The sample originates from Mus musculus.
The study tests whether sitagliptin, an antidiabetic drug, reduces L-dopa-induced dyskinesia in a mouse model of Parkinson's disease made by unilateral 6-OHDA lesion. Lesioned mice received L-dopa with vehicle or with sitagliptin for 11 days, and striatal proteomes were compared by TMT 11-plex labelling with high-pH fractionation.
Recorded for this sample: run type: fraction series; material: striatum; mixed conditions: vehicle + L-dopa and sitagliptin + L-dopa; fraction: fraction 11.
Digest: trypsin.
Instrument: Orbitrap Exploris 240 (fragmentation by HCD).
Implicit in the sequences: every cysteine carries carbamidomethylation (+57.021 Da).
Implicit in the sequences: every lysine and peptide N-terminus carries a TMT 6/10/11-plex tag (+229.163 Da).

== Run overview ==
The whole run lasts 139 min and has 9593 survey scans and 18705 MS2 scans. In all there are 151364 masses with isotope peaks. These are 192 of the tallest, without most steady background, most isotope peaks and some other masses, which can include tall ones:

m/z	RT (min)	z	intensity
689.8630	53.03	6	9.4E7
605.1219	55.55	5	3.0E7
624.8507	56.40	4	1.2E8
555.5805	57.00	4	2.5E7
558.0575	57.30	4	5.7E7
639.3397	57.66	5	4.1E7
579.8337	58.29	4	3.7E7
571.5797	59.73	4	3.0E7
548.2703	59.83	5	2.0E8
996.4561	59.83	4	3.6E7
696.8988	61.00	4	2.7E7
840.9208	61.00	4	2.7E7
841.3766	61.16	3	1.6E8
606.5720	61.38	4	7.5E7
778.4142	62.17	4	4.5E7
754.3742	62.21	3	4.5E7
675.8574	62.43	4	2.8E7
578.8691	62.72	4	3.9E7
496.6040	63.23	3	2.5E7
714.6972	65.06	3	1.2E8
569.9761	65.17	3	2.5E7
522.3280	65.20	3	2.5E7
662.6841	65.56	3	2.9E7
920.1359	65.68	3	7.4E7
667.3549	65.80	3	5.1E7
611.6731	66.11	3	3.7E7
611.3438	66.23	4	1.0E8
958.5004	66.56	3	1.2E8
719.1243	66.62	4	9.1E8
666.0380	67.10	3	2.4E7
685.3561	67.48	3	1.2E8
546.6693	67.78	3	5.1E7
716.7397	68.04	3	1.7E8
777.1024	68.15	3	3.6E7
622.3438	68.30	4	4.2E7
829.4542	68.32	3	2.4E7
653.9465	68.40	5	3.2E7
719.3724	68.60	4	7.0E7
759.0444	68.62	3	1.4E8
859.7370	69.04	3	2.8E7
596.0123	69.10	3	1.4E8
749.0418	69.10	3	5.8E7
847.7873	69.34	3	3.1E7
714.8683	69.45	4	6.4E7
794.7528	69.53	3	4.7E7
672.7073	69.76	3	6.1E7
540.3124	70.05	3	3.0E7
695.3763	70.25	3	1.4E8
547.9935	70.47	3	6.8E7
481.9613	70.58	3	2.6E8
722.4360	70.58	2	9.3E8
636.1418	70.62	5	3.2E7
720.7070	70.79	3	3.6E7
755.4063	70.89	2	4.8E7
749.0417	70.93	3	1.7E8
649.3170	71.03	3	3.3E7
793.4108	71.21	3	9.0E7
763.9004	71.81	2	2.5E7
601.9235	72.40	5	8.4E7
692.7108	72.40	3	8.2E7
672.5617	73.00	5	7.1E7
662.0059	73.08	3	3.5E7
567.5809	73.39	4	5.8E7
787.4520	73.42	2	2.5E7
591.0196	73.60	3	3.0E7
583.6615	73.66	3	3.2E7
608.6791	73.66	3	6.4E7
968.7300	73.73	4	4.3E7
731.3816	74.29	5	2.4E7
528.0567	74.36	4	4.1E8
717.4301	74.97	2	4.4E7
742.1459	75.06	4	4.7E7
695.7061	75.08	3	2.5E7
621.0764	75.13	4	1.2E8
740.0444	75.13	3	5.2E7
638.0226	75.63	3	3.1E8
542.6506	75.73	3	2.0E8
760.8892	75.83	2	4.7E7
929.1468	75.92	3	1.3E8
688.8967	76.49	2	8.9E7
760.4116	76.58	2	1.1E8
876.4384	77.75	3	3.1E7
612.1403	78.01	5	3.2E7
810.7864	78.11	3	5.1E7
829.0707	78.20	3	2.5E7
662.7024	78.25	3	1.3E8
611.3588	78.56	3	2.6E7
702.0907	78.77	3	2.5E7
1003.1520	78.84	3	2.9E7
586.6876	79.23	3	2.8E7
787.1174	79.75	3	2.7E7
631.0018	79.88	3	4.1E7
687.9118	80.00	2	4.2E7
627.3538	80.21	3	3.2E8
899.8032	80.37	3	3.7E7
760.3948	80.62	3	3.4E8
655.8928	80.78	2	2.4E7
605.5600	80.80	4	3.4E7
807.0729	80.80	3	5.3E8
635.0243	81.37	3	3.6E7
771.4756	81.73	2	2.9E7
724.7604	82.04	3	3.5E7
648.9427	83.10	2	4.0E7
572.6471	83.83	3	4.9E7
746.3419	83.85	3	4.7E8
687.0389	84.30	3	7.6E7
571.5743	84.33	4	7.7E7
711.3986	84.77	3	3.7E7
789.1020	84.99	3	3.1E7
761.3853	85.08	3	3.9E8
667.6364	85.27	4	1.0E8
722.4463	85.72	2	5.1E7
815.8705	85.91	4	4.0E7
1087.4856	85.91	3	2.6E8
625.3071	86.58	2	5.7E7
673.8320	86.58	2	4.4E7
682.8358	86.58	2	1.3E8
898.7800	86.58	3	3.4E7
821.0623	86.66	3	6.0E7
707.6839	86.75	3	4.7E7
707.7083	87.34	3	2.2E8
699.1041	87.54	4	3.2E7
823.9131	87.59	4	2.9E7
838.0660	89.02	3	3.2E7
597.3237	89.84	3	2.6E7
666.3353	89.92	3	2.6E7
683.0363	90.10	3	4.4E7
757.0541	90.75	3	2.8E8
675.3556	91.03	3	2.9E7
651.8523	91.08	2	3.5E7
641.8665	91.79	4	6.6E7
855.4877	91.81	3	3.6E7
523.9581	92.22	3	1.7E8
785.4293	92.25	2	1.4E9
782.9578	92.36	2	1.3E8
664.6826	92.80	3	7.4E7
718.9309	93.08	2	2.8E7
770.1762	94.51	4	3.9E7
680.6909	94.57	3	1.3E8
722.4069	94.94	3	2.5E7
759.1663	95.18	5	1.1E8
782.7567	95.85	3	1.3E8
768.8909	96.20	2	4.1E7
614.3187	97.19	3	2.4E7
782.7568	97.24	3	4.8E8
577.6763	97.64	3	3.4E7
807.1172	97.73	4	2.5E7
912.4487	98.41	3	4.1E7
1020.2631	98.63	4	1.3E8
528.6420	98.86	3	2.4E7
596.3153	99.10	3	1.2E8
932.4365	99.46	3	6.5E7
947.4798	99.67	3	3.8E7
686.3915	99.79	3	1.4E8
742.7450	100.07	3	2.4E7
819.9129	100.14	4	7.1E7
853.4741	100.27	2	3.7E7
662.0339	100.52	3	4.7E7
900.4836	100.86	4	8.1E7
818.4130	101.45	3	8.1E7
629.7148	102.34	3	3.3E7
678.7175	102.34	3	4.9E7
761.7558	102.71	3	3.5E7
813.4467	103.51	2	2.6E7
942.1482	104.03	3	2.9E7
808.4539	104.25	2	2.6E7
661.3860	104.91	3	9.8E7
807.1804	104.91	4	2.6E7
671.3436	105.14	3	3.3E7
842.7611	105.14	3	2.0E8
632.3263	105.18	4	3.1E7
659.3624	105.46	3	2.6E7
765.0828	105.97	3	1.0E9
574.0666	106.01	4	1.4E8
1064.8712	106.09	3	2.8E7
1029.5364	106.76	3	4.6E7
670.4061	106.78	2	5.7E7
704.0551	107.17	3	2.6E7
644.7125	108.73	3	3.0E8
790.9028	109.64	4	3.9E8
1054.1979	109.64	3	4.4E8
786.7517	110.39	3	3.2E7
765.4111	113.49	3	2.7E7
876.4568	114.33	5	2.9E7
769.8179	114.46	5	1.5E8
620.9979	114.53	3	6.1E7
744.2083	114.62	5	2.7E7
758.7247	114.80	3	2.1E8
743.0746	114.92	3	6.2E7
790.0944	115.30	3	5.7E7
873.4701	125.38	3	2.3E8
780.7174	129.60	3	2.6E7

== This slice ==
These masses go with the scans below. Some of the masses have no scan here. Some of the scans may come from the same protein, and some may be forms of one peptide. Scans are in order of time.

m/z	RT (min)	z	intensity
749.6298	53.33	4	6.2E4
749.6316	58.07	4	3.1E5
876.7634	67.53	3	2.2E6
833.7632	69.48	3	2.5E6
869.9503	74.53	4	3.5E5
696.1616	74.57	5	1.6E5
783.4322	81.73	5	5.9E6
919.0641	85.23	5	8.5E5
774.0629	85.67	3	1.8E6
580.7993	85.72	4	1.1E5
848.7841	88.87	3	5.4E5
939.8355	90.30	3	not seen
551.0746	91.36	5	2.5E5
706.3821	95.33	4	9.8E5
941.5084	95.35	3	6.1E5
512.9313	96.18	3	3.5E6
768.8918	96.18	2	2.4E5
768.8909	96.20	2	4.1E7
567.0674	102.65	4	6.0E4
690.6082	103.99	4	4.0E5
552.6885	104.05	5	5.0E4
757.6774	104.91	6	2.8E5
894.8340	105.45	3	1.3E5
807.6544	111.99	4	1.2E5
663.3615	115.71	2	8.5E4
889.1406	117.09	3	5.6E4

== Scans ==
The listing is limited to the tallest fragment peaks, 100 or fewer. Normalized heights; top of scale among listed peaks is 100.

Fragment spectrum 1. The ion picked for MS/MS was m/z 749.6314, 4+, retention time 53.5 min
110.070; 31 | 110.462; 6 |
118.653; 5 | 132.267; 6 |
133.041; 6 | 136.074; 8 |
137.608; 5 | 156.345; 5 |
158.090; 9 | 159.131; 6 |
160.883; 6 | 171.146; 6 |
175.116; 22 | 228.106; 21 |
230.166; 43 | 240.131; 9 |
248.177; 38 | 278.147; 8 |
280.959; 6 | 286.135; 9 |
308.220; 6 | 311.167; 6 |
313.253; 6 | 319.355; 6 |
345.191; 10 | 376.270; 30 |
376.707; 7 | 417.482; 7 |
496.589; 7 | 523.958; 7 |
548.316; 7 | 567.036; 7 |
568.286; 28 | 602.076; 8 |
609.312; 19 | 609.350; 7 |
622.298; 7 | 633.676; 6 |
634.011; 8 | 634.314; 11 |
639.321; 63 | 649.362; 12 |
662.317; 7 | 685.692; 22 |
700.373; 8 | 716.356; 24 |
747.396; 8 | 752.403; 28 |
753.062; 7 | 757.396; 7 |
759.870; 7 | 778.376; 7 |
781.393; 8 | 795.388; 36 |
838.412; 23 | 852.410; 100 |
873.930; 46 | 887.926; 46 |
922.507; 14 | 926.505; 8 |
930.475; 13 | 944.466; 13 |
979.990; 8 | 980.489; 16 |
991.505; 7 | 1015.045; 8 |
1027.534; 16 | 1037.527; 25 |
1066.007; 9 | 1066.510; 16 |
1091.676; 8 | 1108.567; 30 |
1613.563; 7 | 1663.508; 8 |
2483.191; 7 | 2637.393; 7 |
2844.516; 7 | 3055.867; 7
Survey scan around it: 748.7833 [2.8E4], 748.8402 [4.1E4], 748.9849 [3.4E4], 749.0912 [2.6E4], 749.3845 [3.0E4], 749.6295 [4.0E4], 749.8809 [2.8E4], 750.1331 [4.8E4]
Marked peaks:
y1 +R 175.116
y6 568.286
y7 +A 639.321
y8 +I 752.403
y8²⁺ 376.707
y10 +GL 922.507
y11 +N(deam) 1037.527
y12 +A 1108.567
b1 +D 345.191
b4 +TST 634.314
b5 +I 747.396
b9²⁺ 609.312
b11²⁺ +VD 716.356
b12²⁺ +S 759.870
b13²⁺ +A 795.388
b14²⁺ +N 852.410
b15²⁺ +A 887.926
b16²⁺ +L 944.466
b17²⁺ +A 979.990
b19²⁺ +N(deam)G 1066.007
y1-NH3 158.090
y7-NH3 622.298
internal N(deam)GL 286.135
immonium H 110.070
whole tag 230.166
b17²⁺ 13C 980.489
b19²⁺ 13C 1066.510
Candidate: DTSTIGQERVDSANALAN(deam)GLIAGGHAAR [99%]
From: Spectrin beta chain (Sptbn2, Q68FG2)

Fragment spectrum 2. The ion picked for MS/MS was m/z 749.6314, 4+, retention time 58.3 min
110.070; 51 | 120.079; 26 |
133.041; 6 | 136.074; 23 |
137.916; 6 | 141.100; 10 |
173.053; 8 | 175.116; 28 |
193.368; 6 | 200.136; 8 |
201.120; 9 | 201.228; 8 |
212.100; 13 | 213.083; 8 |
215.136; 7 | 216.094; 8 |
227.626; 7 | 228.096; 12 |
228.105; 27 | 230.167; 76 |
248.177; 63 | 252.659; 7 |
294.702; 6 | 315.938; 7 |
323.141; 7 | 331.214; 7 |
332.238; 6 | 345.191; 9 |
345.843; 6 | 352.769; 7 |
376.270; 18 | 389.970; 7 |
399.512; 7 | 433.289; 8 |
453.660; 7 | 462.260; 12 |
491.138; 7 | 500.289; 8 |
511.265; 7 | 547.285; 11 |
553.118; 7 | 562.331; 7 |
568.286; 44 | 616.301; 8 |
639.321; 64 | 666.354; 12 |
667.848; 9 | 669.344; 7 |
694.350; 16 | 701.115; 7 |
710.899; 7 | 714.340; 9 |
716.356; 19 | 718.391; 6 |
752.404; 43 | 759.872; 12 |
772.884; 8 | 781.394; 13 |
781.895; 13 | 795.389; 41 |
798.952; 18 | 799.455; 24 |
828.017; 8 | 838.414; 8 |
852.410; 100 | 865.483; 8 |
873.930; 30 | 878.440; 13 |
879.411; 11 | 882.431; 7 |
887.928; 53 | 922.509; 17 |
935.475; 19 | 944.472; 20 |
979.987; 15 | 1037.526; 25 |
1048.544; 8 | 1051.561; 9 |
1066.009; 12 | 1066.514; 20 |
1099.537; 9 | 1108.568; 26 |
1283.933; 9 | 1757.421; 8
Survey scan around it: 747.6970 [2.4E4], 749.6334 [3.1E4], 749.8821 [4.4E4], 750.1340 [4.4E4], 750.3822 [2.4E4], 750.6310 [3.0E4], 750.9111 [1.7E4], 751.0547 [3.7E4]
Same precursor as scan 1, but 5 min later. The peaks in common include that scan's b19²⁺, y1, y6, y7, y8, y10, y11 and y12.
Marked peaks:
y1 +R 175.116
y4²⁺ +HAA 227.626
y5 +G 511.265
y6 +G 568.286
y7 +A 639.321
y8 +I 752.404
y9 +L 865.483
y10 +G 922.509
y11 +N(deam) 1037.526
y12 +A 1108.568
b1 +D 345.191
b11²⁺ 716.356
b12²⁺ +S 759.872
b13²⁺ +A 795.389
b14²⁺ +N 852.410
b15²⁺ +A 887.928
b16²⁺ +L 944.472
b17²⁺ +A 979.987
b19²⁺ +N(deam)G 1066.009
b4-H2O 616.301
b15-NH3²⁺ 879.411
internal N(deam)G 173.053
internal TI 215.136
internal AGGH 323.141
immonium H 110.070
whole tag 230.167
b19²⁺ 13C 1066.514
Candidate: DTSTIGQERVDSANALAN(deam)GLIAGGHAAR [98%]
From: Spectrin beta chain (Sptbn2, Q68FG2)

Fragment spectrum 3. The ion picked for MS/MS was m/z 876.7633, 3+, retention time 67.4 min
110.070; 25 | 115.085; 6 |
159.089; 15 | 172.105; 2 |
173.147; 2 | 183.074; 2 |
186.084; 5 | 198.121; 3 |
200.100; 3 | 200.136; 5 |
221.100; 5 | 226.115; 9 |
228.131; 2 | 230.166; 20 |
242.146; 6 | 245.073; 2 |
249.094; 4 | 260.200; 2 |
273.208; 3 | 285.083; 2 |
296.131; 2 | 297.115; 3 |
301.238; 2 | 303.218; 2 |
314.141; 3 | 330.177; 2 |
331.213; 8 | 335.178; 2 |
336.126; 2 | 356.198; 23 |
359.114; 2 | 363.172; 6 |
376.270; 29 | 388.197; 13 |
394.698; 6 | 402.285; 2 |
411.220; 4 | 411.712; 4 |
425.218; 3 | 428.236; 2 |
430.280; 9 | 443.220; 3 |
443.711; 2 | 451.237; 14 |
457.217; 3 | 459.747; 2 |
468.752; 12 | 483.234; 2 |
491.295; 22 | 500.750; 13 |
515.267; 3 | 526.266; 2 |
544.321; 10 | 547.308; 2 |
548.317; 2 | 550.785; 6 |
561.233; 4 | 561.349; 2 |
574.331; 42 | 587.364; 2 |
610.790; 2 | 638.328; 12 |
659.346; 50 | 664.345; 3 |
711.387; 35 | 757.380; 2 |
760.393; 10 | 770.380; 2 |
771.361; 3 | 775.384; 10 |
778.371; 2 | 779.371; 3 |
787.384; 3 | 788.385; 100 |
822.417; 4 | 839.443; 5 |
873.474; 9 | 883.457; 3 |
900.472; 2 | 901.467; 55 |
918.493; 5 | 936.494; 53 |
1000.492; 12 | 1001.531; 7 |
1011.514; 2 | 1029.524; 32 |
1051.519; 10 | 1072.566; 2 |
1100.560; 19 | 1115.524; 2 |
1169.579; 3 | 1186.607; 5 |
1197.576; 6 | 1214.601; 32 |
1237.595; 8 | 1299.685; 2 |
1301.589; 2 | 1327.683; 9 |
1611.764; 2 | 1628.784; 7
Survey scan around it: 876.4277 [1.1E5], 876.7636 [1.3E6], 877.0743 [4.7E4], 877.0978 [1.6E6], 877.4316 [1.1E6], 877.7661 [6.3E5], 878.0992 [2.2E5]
Marked peaks:
y1 +K 376.270
y2 +D 491.295
y3 +M(ox) 638.328
y4 +H 775.384
y4²⁺ 388.197
y6 +PQ 1000.492
y6²⁺ 500.750
y7 +D 1115.524
y8 +W 1301.589
b1 +T 331.213
b2 +V 430.280
b3 +N 544.321
b4 +D 659.346
b5 +E 788.385
b6 +L 901.467
b7 +Q 1029.524
b8 +A 1100.560
b9 +N 1214.601
b10 +I 1327.683
b12 +WD 1628.784
y3-CH4SO 574.331
y4-CH4SO 711.387
y4-H2O 757.380
y4-CH4SO²⁺ 356.198
y5-CH4SO 839.443
y5-H2O²⁺ 443.220
y5-NH3²⁺ 443.711
y6-CH4SO 936.494
y6-CH4SO²⁺ 468.752
y7-CH4SO 1051.519
y8-CH4SO 1237.595
b5-H2O 770.380
b5-NH3 771.361
b6-H2O 883.457
b7-H2O 1011.514
b9-NH3 1197.576
b12-NH3 1611.764
a1 303.218
a2 402.285
a5 760.393
a6 873.474
a7 1001.531
a8 1072.566
a9 1186.607
a10 1299.685
internal QA-CO 172.105
internal AN 186.084
internal PQ-CO 198.121
internal QA 200.100
internal NI-CO 200.136
internal PQ 226.115
internal NI 228.131
internal LQ 242.146
internal DE 245.073
internal QAN 314.141
internal NDE 359.114
internal PQH 363.172
immonium H 110.070
immonium W 159.089
whole tag 230.166
Candidate: TVNDELQANIWDPQHM(ox)DK [99%]
From: Protein EFR3 homolog B (Efr3b, Q6ZQ18)

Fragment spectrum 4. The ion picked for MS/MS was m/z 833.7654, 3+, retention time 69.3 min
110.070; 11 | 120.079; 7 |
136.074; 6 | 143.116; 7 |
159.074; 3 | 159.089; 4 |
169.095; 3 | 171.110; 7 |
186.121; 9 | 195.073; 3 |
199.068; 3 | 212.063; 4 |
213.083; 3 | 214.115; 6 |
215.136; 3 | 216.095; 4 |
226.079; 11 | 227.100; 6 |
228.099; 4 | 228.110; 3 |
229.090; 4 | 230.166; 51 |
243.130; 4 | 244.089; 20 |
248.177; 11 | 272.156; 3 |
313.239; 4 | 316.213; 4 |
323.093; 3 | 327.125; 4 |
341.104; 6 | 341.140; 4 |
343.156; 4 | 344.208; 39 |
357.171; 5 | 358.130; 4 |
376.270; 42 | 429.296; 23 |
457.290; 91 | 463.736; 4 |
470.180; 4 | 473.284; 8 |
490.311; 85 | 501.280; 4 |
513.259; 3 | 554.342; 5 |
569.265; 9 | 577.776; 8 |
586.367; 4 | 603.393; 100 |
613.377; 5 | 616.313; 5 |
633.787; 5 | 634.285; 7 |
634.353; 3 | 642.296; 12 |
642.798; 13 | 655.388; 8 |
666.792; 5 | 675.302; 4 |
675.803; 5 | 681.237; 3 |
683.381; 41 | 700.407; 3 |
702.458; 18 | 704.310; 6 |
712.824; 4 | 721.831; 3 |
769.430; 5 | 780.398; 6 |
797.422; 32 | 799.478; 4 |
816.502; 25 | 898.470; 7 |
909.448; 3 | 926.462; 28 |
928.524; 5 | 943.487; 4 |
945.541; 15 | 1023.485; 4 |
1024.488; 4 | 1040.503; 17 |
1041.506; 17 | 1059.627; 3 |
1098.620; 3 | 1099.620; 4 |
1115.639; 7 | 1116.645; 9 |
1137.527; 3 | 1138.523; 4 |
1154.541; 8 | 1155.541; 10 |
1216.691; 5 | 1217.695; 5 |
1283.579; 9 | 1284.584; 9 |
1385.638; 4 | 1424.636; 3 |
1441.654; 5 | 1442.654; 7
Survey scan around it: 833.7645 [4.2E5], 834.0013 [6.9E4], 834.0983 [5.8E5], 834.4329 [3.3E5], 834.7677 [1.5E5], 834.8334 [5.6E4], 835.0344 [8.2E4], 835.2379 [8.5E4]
Marked peaks:
y1 +K 376.270
y2 +N 490.311
y3 +I 603.393
y4 +V 702.458
y5 +N 816.502
y6 +E 945.541
y8 +GL 1115.639
y9 +T 1216.691
b1 +N 344.208
b2 +L 457.290
b3 +P 554.342
b4 +E 683.381
b5 +N 797.422
b6 +E 926.462
b7 +N 1040.503
b8 +N 1154.541
b9 +E 1283.579
b11 +TG 1441.654
y3-NH3 586.367
y5-NH3 799.478
y6-NH3 928.524
y8-NH3 1098.620
b5-NH3 780.398
b7-NH3 1023.485
b8-NH3 1137.527
b11-NH3 1424.636
a1 316.213
a2 429.296
a4 655.388
a5 769.430
a6 898.470
internal GL-CO 143.116
internal TG 159.074
internal GL 171.110
internal NV-CO 186.121
internal NV 214.115
internal LE-CO 215.136
internal EN-CO 216.095
internal EN-H2O 226.079
internal PE 227.100
internal NN 229.090
internal LE 243.130
internal EN 244.089
internal TGL 272.156
internal PEN 341.140
internal ENV 343.156
internal LEN 357.171
internal NEN 358.130
internal PENE 470.180
whole tag 230.166
b7-NH3 13C 1024.488
b7 13C 1041.506
y8-NH3 13C 1099.620
y8 13C 1116.645
b8-NH3 13C 1138.523
b8 13C 1155.541
y9 13C 1217.695
b9 13C 1284.584
b11 13C 1442.654
Candidate: NLPENENNETGLENVINK [99%]
From: E3 ubiquitin-protein ligase UBR1 (Ubr1, O70481)

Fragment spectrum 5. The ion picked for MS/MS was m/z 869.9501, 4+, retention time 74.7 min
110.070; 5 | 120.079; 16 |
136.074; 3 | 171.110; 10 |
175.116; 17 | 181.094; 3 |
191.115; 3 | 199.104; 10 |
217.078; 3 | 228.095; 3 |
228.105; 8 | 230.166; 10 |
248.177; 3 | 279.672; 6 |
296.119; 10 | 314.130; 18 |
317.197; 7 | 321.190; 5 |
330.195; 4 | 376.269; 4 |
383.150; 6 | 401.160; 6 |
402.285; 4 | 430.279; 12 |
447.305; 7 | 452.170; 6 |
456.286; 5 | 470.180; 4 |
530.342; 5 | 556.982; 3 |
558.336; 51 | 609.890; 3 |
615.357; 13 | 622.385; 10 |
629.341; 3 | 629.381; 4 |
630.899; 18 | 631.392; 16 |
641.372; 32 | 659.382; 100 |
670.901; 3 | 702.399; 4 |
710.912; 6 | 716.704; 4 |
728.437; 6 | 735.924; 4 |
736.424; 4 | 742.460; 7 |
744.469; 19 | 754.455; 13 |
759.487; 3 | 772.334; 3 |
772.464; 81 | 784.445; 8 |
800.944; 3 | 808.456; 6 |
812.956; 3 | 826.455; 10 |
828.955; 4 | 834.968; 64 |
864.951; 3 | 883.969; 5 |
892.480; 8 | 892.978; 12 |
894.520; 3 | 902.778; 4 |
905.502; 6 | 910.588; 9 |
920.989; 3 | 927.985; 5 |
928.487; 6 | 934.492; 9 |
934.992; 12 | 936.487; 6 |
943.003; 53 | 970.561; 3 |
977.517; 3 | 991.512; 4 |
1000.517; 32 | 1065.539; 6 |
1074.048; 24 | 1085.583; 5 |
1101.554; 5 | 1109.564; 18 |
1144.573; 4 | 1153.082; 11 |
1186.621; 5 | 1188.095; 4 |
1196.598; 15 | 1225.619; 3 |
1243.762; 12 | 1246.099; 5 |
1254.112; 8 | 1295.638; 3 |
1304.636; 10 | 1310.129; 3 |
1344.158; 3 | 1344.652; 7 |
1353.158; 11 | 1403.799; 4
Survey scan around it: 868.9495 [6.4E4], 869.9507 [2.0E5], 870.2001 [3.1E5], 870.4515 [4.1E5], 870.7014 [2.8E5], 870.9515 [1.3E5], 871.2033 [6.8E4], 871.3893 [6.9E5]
Marked peaks:
y1 +R 175.116
y4 +PLA 456.286
y6 +PK 910.588
y9²⁺ +PPR 630.899
y10²⁺ +C 710.912
y11²⁺ +F 784.445
y12²⁺ +T 834.968
y12³⁺ 556.982
y13²⁺ +D 892.480
y14²⁺ +T 943.003
y15²⁺ +D 1000.517
y16²⁺ +F 1074.048
y17²⁺ +A 1109.564
y18²⁺ +S 1153.082
y19²⁺ +S 1196.598
y20²⁺ +D 1254.112
y21²⁺ +T 1304.636
y22²⁺ +P 1353.158
b1 +S 317.197
b2 +L 430.279
b3 +Q 558.336
b4 +T 659.382
b5 +L 772.464
b7 +PT 970.561
b8 +D 1085.583
b26³⁺ 1101.554
y9-NH3 1243.762
y9-NH3²⁺ 622.385
y10-NH3 1403.799
y10-NH3²⁺ 702.399
y12-NH3²⁺ 826.455
y13-NH3²⁺ 883.969
y14-NH3²⁺ 934.492
y15-H2O²⁺ 991.512
y16-NH3²⁺ 1065.539
y18-NH3²⁺ 1144.573
y19-NH3²⁺ 1188.095
y21-H2O²⁺ 1295.638
y22-H2O²⁺ 1344.158
y22-NH3²⁺ 1344.652
b4-H2O 641.372
b5-H2O 754.455
a2 402.285
a3 530.342
a5 744.469
internal PT-CO 171.110
internal PT-H2O 181.094
internal PT 199.104
internal TD 217.078
internal PTD-H2O 296.119
internal PTD 314.130
internal PTDS 401.160
immonium F 120.079
whole tag 230.166
y13²⁺ 13C 892.978
y14-NH3²⁺ 13C 934.992
Candidate: SLQTLPTDSSAFDTDTFCPPRPKPLAR [99%]
From: Mitochondrial dynamics protein MID51 (Mief1, Q8BGV8)

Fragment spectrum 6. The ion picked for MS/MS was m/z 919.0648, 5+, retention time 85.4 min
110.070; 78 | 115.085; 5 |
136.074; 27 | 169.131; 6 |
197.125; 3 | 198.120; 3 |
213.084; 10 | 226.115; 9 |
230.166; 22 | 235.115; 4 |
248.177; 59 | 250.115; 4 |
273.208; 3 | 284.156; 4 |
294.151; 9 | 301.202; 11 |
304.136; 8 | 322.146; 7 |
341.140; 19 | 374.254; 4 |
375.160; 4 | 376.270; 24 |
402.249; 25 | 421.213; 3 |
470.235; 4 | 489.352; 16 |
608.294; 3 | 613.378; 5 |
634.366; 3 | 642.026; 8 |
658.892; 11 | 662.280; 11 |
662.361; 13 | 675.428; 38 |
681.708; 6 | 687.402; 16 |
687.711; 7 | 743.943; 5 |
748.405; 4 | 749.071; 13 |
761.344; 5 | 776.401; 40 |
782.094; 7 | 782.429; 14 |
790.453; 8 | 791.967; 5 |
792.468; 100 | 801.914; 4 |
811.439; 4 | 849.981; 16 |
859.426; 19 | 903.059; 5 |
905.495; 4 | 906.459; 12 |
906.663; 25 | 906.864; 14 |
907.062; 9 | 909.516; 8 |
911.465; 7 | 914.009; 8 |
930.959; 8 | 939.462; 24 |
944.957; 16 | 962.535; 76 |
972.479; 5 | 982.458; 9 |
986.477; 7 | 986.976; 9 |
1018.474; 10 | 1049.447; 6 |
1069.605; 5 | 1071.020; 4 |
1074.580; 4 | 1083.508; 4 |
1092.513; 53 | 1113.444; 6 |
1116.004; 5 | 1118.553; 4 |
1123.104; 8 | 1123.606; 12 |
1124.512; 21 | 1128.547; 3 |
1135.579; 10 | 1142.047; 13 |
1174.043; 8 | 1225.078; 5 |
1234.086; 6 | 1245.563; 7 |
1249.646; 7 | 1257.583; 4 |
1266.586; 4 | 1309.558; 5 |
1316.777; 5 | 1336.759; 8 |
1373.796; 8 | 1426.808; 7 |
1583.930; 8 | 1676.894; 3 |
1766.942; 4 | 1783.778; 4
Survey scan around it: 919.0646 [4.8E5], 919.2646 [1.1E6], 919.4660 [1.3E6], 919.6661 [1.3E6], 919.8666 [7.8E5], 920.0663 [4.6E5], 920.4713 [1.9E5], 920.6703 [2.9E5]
Marked peaks:
b1 +A 301.202
b2 +T 402.249
b4 +PY 662.361
b5 +N 776.401
b6 +Y 939.462
b8 +PV 1135.579
b12²⁺ 801.914
b13²⁺ +D 859.426
b15²⁺ +GN 944.957
b16²⁺ +M(ox) 1018.474
b18²⁺ +PD 1124.512
b19²⁺ +V 1174.043
b28³⁺ 1092.513
b8-NH3 1118.553
b18-NH3²⁺ 1116.004
b21-NH3²⁺ 1257.583
a1 273.208
a2 374.254
a4 634.366
a5 748.405
a6 911.465
internal VPS 284.156
internal PSH-H2O 304.136
internal PSH 322.146
internal PQD 341.140
internal PYN 375.160
internal VPSH 421.213
internal PQDPLG 608.294
internal PSHPQD 662.280
immonium H 110.070
immonium Y 136.074
whole tag 230.166
Candidate: ATPYNYPVPVRDDGNM(ox)PDVPSHPQDPLGPSLDWLKNL isolated at M+2 [80%]; alternatively ATPYNYPVPVRDDGNM(ox)PDVPSHPQDPLGPSLDWLKN(deam)L isolated at M+1 [10%]; alternatively something else [10%]
A deamidated peptide is hard to tell from a heavier isotope of the unmodified one.
From: NADH dehydrogenase [ubiquinone] 1 alpha subcomplex subunit 3 (Ndufa3, Q9CQ91)

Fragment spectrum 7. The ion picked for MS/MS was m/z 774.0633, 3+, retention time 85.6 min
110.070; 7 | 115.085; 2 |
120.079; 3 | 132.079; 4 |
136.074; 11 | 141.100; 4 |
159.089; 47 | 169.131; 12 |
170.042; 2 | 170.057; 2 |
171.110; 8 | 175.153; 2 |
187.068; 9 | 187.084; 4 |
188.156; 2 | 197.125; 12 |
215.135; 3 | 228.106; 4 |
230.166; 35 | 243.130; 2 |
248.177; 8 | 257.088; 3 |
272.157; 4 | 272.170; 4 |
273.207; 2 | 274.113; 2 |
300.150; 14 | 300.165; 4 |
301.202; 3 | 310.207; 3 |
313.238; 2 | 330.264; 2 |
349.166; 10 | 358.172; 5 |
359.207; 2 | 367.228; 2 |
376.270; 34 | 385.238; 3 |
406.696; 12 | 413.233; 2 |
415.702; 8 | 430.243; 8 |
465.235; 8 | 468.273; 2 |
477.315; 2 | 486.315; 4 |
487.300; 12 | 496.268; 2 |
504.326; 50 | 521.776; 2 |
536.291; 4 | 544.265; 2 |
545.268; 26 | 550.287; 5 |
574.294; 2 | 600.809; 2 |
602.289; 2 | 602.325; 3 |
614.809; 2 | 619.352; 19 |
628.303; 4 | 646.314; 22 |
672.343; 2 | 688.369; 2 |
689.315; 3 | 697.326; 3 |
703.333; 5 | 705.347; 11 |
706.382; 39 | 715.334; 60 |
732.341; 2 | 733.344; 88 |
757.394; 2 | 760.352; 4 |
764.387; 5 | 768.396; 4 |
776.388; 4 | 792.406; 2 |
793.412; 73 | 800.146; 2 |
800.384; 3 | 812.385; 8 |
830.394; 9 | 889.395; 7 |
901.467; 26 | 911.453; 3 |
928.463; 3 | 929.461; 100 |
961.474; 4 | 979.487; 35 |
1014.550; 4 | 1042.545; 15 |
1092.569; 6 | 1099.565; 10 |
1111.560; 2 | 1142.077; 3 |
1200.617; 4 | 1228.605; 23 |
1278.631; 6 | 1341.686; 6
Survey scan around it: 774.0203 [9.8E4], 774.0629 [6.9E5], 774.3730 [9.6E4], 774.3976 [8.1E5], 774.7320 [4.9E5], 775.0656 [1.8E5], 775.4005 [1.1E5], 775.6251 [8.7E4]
Marked peaks:
y1 +K 376.270
y2 +Q 504.326
y3 +D 619.352
y4 +S 706.382
y5 +S 793.412
y6 +W 979.487
y7 +L 1092.569
y9 +GE 1278.631
b1 +A 301.202
b2 +E 430.243
b3 +D 545.268
b4 +T 646.314
b5 +S 733.344
b6 +P 830.394
b7 +V 929.461
b8 +I 1042.545
b9 +G 1099.565
b10 +E 1228.605
b11 +L 1341.686
y2-H2O 486.315
y2-NH3 487.300
y3-NH3 602.325
y4-H2O 688.369
y5-NH3 776.388
y6-H2O 961.474
b4-H2O 628.303
b5-H2O 715.334
b6-H2O 812.385
b7-H2O 911.453
a1 273.207
a5 705.347
a7 901.467
a8 1014.550
a10 1200.617
internal PV-CO 169.131
internal IG 171.110
internal GE 187.068
internal PV 197.125
internal EL-CO 215.135
internal EL 243.130
internal LW-CO 272.170
internal WS 274.113
internal IGE 300.150
internal LW 300.165
internal PVI 310.207
internal PVIG 367.228
internal IGEL 413.233
internal PVIGE 496.268
immonium W 159.089
whole tag 230.166
Candidate: AEDTSPVIGELWSSDQK [99%]
From: Ankyrin repeat and LEM domain-containing protein 2 (Ankle2, Q6P1H6)

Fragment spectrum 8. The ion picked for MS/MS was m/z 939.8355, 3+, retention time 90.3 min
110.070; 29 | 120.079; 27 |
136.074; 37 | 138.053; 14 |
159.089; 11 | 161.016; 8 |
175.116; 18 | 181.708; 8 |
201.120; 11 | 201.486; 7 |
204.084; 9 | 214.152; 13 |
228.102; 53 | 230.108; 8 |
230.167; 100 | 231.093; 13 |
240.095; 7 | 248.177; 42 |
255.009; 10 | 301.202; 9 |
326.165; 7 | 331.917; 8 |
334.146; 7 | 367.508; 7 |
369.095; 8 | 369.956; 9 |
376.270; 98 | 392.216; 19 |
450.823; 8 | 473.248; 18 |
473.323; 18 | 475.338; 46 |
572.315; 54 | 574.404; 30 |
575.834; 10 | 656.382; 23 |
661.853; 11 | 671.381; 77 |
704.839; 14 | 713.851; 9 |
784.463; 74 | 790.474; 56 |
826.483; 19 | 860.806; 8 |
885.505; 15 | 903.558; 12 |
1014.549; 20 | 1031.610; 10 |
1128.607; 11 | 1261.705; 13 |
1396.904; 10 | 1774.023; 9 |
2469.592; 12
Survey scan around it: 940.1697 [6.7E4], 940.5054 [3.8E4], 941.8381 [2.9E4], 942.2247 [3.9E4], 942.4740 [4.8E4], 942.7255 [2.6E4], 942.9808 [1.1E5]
Marked peaks:
y1 +K 376.270
y2 +V 475.338
y3 +V 574.404
y5 +TD 790.474
y6 +I 903.558
y7 +Q 1031.610
y9 +TE 1261.705
b2 +NE 473.248
b3 +V 572.315
b4 +V 671.381
b5 +I 784.463
b6 +T 885.505
b7 +E 1014.549
internal SI 201.120
internal TE 231.093
whole tag 230.167
Candidate: NEVVITENNNSITEQITDVVK [99%]
From: Roundabout homolog 2 (Robo2, Q7TPD3)

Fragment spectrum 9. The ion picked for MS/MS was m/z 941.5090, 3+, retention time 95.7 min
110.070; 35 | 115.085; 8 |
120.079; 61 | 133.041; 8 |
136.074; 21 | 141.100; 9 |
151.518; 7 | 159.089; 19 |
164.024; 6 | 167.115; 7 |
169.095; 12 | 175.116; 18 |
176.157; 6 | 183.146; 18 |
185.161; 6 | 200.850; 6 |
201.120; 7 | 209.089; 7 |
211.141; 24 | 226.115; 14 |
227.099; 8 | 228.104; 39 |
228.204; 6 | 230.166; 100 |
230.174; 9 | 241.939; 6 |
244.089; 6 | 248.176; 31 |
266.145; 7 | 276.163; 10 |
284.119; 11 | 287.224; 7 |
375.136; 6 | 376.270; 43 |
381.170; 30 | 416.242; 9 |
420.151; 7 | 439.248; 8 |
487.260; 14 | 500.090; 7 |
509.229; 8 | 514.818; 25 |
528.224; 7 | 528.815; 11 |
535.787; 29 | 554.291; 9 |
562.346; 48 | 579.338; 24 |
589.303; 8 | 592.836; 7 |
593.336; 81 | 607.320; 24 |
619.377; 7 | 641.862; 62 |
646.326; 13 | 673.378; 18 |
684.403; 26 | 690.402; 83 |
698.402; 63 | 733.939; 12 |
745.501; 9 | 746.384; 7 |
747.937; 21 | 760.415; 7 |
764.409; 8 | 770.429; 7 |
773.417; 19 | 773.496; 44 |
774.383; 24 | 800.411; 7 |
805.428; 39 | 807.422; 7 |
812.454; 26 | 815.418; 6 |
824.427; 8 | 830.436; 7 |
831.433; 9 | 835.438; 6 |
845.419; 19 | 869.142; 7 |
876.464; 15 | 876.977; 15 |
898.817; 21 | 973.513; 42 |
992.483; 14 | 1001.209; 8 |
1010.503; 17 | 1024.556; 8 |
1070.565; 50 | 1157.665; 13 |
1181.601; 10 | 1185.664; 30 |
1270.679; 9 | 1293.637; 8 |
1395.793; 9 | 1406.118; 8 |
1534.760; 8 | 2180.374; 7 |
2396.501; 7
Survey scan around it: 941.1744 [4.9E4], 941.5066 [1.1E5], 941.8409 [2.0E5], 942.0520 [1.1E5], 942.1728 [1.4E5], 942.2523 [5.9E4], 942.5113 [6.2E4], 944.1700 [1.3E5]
Marked peaks:
y1 +K 376.270
y2 +W 562.346
y3 +Q 690.402
y4 +N(deam) 805.428
y5 +A 876.464
y6 +P 973.513
y6²⁺ 487.260
y7 +P 1070.565
y7²⁺ 535.787
b1 +W 416.242
b2 +K 773.496
b4²⁺ +PW 528.815
b5 +E 1185.664
b5²⁺ 593.336
b6²⁺ +P 641.862
b7 +L 1395.793
b7²⁺ 698.402
b8²⁺ +V 747.937
b9²⁺ +E 812.454
b10²⁺ +E 876.977
y3-NH3 673.378
y8-H2O 1181.601
a2 745.501
a5 1157.665
internal PA-CO 141.100
internal PA 169.095
internal PL-CO 183.146
internal EP-H2O 209.089
internal PL 211.141
internal EP 227.099
internal N(deam)Q 244.089
internal PPA 266.145
internal PAN(deam) 284.119
internal PPAN(deam) 381.170
internal EPLV 439.248
internal PPAN(deam)Q 509.229
internal KPWE 770.429
immonium W 159.089
whole tag 230.166
Candidate: WKPWEPLVEEPPAN(deam)QWK [99%]
From: NADH dehydrogenase [ubiquinone] 1 alpha subcomplex subunit 5 (Ndufa5, Q9CPP6)

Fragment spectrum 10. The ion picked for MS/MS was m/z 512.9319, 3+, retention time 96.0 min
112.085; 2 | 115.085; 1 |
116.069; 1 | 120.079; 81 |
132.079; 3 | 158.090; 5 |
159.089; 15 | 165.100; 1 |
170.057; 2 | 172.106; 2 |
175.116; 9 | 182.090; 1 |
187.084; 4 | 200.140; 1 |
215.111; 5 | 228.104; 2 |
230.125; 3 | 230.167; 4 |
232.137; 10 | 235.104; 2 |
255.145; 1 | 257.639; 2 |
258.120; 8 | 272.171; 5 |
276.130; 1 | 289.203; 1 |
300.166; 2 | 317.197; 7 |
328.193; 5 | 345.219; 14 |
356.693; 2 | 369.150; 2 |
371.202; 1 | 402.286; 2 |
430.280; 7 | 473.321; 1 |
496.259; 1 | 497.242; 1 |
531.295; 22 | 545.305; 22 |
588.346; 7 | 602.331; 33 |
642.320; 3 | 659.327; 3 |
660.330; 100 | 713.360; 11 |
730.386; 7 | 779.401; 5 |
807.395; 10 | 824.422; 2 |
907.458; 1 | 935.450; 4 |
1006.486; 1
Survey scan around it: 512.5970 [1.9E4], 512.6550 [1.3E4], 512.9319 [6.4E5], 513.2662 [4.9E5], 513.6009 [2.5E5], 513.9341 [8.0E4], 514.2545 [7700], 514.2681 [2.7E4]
Marked peaks:
y1 +R 175.116
y2 +G 232.137
y3 +L 345.219
y4 +W 531.295
y5 +A 602.331
y6 +Q 730.386
b1 +S 317.197
b2 +L 430.280
b3 +D 545.305
b4 +D 660.330
b5 +F 807.395
b6 +Q 935.450
b7 +A 1006.486
y1-NH3 158.090
y2-NH3 215.111
y3-NH3 328.193
y4-NH3²⁺ 257.639
y6-NH3 713.360
b4-H2O 642.320
a1 289.203
a2 402.286
a5 779.401
a6 907.458
internal AW-CO 230.125
internal AW 258.120
internal WL-CO 272.171
internal FQ 276.130
internal WL 300.166
internal AWL 371.202
immonium R-NH3 112.085
immonium F 120.079
immonium W 159.089
whole tag 230.167
Candidate: SLDDFQAWLGR [99%]
From: Spectrin beta chain (Sptbn2, Q68FG2)

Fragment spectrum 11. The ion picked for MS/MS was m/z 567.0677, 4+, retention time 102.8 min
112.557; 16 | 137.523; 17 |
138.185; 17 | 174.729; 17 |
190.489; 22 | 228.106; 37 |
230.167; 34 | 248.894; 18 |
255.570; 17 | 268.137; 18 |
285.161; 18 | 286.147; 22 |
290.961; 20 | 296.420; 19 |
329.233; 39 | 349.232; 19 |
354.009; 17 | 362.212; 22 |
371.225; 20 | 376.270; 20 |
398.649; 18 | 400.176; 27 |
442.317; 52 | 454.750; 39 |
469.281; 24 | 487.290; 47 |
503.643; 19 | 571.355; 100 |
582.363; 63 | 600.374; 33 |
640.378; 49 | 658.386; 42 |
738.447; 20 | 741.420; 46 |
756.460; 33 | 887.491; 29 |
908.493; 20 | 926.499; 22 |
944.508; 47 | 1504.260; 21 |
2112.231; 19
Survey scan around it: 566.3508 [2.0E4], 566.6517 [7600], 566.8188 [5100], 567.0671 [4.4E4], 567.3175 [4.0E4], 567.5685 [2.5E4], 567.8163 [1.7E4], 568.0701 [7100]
Marked peaks: no assignments
Candidate: unknown

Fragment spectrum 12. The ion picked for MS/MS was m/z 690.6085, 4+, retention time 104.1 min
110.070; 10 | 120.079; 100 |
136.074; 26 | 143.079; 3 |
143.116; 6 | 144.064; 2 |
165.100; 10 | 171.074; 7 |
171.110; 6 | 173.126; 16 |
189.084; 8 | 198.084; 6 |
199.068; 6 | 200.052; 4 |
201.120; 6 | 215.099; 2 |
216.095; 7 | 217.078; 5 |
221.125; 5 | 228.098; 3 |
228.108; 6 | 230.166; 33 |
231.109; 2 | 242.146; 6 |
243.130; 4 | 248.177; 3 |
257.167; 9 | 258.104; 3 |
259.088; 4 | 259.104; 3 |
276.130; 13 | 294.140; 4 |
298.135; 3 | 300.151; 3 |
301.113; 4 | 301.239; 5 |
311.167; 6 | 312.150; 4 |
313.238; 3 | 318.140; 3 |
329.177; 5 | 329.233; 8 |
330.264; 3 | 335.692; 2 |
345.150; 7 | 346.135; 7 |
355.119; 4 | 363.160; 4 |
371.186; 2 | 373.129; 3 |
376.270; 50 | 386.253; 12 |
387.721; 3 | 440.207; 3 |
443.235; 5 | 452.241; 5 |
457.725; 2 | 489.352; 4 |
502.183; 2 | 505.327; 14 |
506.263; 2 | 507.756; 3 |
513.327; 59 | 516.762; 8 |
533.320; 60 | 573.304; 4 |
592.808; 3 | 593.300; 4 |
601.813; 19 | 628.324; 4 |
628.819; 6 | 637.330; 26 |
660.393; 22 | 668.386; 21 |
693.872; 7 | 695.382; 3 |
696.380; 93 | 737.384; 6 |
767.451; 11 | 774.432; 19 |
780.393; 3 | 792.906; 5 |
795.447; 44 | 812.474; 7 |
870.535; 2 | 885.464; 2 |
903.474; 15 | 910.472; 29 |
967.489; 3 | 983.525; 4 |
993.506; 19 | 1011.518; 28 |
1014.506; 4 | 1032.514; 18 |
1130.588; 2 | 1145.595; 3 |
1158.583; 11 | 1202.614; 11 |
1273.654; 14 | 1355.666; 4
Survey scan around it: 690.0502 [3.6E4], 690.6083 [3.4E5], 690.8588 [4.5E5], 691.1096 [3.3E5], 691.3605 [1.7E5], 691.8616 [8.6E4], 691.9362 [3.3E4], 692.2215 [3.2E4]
Marked peaks:
y1 +K 376.270
y2 +H 513.327
y2²⁺ 257.167
y3 +F 660.393
y4 +N 774.432
y4²⁺ 387.721
y5 +E 903.474
y5²⁺ 452.241
y6 +E 1032.514
y6²⁺ 516.762
y7 +L 1145.595
y7²⁺ 573.304
y8 +G 1202.614
y8²⁺ 601.813
y9 +A 1273.654
y9²⁺ 637.330
y10²⁺ +I 693.872
y11²⁺ +S 737.384
b1 +V 329.233
b2 +G 386.253
b3 +F 533.320
b4 +Y 696.380
b5 +V 795.447
y5-H2O 885.464
y5-H2O²⁺ 443.235
y6-H2O 1014.506
y6-H2O²⁺ 507.756
y8-H2O²⁺ 592.808
y8-NH3²⁺ 593.300
y9-H2O²⁺ 628.324
y9-NH3²⁺ 628.819
y12-NH3²⁺ 792.906
b7-NH3 993.506
b10-NH3 1355.666
a1 301.239
a3 505.327
a4 668.386
a5 767.451
internal GL-CO 143.116
internal GL 171.110
internal SI-CO 173.126
internal NT-H2O 198.084
internal SI 201.120
internal NT 216.095
internal IAG 242.146
internal LE 243.130
internal EE 259.088
internal FQ 276.130
internal GLE 300.151
internal QSI-H2O 311.167
internal QSI 329.177
internal NTF-H2O 345.150
internal EEN-H2O 355.119
internal NTF 363.160
internal AGLE 371.186
internal EEN 373.129
immonium H 110.070
immonium F 120.079
immonium Y 136.074
whole tag 230.166
Candidate: VGFYVNTFQSIAGLEENFHK isolated at M+1 [90%]

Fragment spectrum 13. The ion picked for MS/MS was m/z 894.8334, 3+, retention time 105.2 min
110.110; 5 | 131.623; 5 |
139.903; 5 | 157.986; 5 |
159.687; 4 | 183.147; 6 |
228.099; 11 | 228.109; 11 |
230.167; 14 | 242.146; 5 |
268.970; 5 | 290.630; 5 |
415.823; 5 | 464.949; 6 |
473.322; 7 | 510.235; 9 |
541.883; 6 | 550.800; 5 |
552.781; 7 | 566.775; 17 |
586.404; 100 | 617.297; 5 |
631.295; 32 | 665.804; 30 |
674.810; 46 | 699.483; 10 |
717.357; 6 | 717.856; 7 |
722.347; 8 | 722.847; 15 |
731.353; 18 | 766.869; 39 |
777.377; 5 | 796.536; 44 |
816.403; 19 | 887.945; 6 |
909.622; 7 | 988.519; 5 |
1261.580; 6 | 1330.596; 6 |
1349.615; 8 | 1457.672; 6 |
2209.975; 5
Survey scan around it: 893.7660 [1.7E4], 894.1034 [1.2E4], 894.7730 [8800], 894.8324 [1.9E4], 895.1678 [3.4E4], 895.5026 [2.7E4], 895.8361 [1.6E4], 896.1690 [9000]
Marked peaks:
y3 +PKL 586.404
y4 +I 699.483
y5 +P 796.536
y6 +I 909.622
b7²⁺ 510.235
b8²⁺ +I 566.775
b9 +E 1261.580
b9²⁺ 631.295
b10²⁺ +S 674.810
b11²⁺ +I 731.353
b12²⁺ +A 766.869
b13²⁺ +V 816.403
b10-H2O 1330.596
b10-H2O²⁺ 665.804
b11-H2O²⁺ 722.347
internal AVA 242.146
whole tag 230.167
Candidate: RGTDECAIESIAVAAIPIPKL [99%]
From: Dipeptidyl peptidase 1 (Ctsc, P97821)

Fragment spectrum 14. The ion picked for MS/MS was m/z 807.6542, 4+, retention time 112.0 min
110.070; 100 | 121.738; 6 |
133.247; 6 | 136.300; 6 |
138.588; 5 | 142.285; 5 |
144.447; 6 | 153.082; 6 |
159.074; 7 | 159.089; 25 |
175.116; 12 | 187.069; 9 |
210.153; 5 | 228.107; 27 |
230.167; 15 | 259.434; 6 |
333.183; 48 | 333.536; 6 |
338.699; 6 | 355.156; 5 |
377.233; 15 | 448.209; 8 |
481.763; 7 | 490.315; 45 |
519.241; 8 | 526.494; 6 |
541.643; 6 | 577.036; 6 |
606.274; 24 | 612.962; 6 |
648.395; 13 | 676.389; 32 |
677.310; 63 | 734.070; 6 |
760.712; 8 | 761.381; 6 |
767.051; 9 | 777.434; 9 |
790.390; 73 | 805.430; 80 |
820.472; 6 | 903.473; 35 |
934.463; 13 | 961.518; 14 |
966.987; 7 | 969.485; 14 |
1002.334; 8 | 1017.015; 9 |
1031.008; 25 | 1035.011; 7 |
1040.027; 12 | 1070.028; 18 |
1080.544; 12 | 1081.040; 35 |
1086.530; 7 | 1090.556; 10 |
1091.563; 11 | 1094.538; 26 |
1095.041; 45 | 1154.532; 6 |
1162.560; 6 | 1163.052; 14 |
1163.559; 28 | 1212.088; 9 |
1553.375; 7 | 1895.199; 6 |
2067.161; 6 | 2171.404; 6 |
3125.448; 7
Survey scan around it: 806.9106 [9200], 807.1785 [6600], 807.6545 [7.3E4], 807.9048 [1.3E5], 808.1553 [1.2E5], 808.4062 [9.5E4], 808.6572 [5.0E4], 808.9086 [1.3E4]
Marked peaks:
y1 +R 175.116
y3 +TG 333.183
y4 +D 448.209
y5 +A 519.241
y6 +S 606.274
y7 +A 677.310
y8 +L 790.390
y9 +L 903.473
y17²⁺ 969.485
y21²⁺ 1162.560
y22²⁺ +V 1212.088
b1 +F 377.233
b2 +L 490.315
b3 +W 676.389
b4 +E 805.430
b6 +VG 961.518
b7 +E 1090.556
b16²⁺ 1094.538
a3 648.395
a4 777.434
internal AS 159.074
internal GE 187.069
immonium H 110.070
immonium W 159.089
whole tag 230.167
b7 13C 1091.563
b16²⁺ 13C 1095.041
Candidate: FLWEVGEAEAWVREQQHLLASADTGR [99%]
From: Spectrin beta chain (Sptbn2, Q68FG2)

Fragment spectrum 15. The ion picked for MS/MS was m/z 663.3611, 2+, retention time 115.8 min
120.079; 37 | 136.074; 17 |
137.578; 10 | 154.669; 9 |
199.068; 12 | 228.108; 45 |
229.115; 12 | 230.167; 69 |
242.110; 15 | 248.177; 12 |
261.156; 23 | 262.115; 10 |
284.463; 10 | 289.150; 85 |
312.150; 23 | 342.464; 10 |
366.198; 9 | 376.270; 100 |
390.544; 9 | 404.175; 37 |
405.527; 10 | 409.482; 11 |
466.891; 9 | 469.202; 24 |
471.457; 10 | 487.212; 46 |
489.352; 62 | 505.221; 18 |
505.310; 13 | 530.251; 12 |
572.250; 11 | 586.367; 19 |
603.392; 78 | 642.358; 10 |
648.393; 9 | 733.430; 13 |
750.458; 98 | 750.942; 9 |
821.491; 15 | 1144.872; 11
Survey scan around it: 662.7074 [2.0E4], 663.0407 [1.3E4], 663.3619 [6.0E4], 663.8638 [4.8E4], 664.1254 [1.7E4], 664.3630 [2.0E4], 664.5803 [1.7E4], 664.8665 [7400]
Marked peaks: no assignments
Candidate: no confident match

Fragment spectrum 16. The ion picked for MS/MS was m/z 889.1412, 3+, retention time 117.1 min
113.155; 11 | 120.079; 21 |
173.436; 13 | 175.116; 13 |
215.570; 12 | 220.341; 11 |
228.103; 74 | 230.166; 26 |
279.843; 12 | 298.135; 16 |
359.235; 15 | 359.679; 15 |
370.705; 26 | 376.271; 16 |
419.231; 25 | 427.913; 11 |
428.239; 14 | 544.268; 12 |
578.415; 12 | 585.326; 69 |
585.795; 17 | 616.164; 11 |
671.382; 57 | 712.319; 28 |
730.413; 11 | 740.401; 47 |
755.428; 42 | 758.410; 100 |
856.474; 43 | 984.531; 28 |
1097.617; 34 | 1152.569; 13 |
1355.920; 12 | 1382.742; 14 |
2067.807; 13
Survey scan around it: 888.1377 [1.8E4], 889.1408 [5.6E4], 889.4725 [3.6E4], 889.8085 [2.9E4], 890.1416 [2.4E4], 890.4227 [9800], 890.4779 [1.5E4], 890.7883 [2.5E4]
Marked peaks:
y1 +R 175.116
y3 +AL 359.235
y5 +PE 585.326
y7 +GL 755.428
y8 +T 856.474
y9 +Q 984.531
y10 +L 1097.617
y13 +ADV 1382.742
b4 671.382
b5 +S 758.410
b5-H2O 740.401
b9-H2O 1152.569
a5 730.413
internal PEA 298.135
whole tag 230.166
Candidate: VVQDSPPMSLADVLQTGLPEALR [90%]
From: Disintegrin and metalloproteinase domain-containing protein 15 (Adam15, O88839)

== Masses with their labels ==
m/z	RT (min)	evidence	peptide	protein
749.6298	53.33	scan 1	DTSTIGQERVDSANALAN(deam)GLIAGGHAAR	Sptbn2
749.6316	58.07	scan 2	DTSTIGQERVDSANALAN(deam)GLIAGGHAAR	Sptbn2
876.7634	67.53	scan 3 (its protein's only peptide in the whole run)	TVNDELQANIWDPQHM(ox)DK	Efr3b (rests on one peptide)
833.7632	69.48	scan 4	NLPENENNETGLENVINK	Ubr1
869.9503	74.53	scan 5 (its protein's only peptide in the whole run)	SLQTLPTDSSAFDTDTFCPPRPKPLAR	Mief1 (rests on one peptide)
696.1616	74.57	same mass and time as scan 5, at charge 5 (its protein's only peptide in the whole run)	SLQTLPTDSSAFDTDTFCPPRPKPLAR	Mief1 (rests on one peptide)
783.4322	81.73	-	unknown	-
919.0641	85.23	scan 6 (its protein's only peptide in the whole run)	ATPYNYPVPVRDDGNM(ox)PDVPSHPQDPLGPSLDWLKNL isolated at M+2 (uncertain)	Ndufa3 (rests on one peptide)
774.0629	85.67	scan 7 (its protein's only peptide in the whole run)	AEDTSPVIGELWSSDQK	Ankle2 (rests on one peptide)
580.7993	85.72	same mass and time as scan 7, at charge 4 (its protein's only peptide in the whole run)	AEDTSPVIGELWSSDQK	Ankle2 (rests on one peptide)
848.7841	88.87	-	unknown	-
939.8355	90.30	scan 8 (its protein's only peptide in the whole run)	NEVVITENNNSITEQITDVVK	Robo2 (rests on one peptide)
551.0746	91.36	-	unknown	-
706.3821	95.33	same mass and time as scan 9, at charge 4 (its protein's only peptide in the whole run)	WKPWEPLVEEPPAN(deam)QWK	Ndufa5 (rests on one peptide)
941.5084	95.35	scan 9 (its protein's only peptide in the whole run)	WKPWEPLVEEPPAN(deam)QWK	Ndufa5 (rests on one peptide)
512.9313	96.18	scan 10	SLDDFQAWLGR	Sptbn2
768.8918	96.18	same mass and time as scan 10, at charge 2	SLDDFQAWLGR	Sptbn2
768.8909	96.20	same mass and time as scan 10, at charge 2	SLDDFQAWLGR	Sptbn2
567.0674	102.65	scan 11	unknown	-
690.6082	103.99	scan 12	VGFYVNTFQSIAGLEENFHK isolated at M+1	-
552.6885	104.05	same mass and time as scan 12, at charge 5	VGFYVNTFQSIAGLEENFHK isolated at M+1	-
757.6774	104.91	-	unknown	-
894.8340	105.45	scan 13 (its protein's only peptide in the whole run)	RGTDECAIESIAVAAIPIPKL	Ctsc (rests on one peptide)
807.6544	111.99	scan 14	FLWEVGEAEAWVREQQHLLASADTGR	Sptbn2
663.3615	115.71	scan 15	unknown	-
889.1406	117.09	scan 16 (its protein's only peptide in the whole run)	VVQDSPPMSLADVLQTGLPEALR	Adam15 (rests on one peptide)

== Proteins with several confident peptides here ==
- Scans 1, 2, 10 and 14: 3 peptides of Spectrin beta chain (Sptbn2, Q68FG2). These scans cover residues 646-671, 1073-1083 and 1742-1769 of its 2388 residues.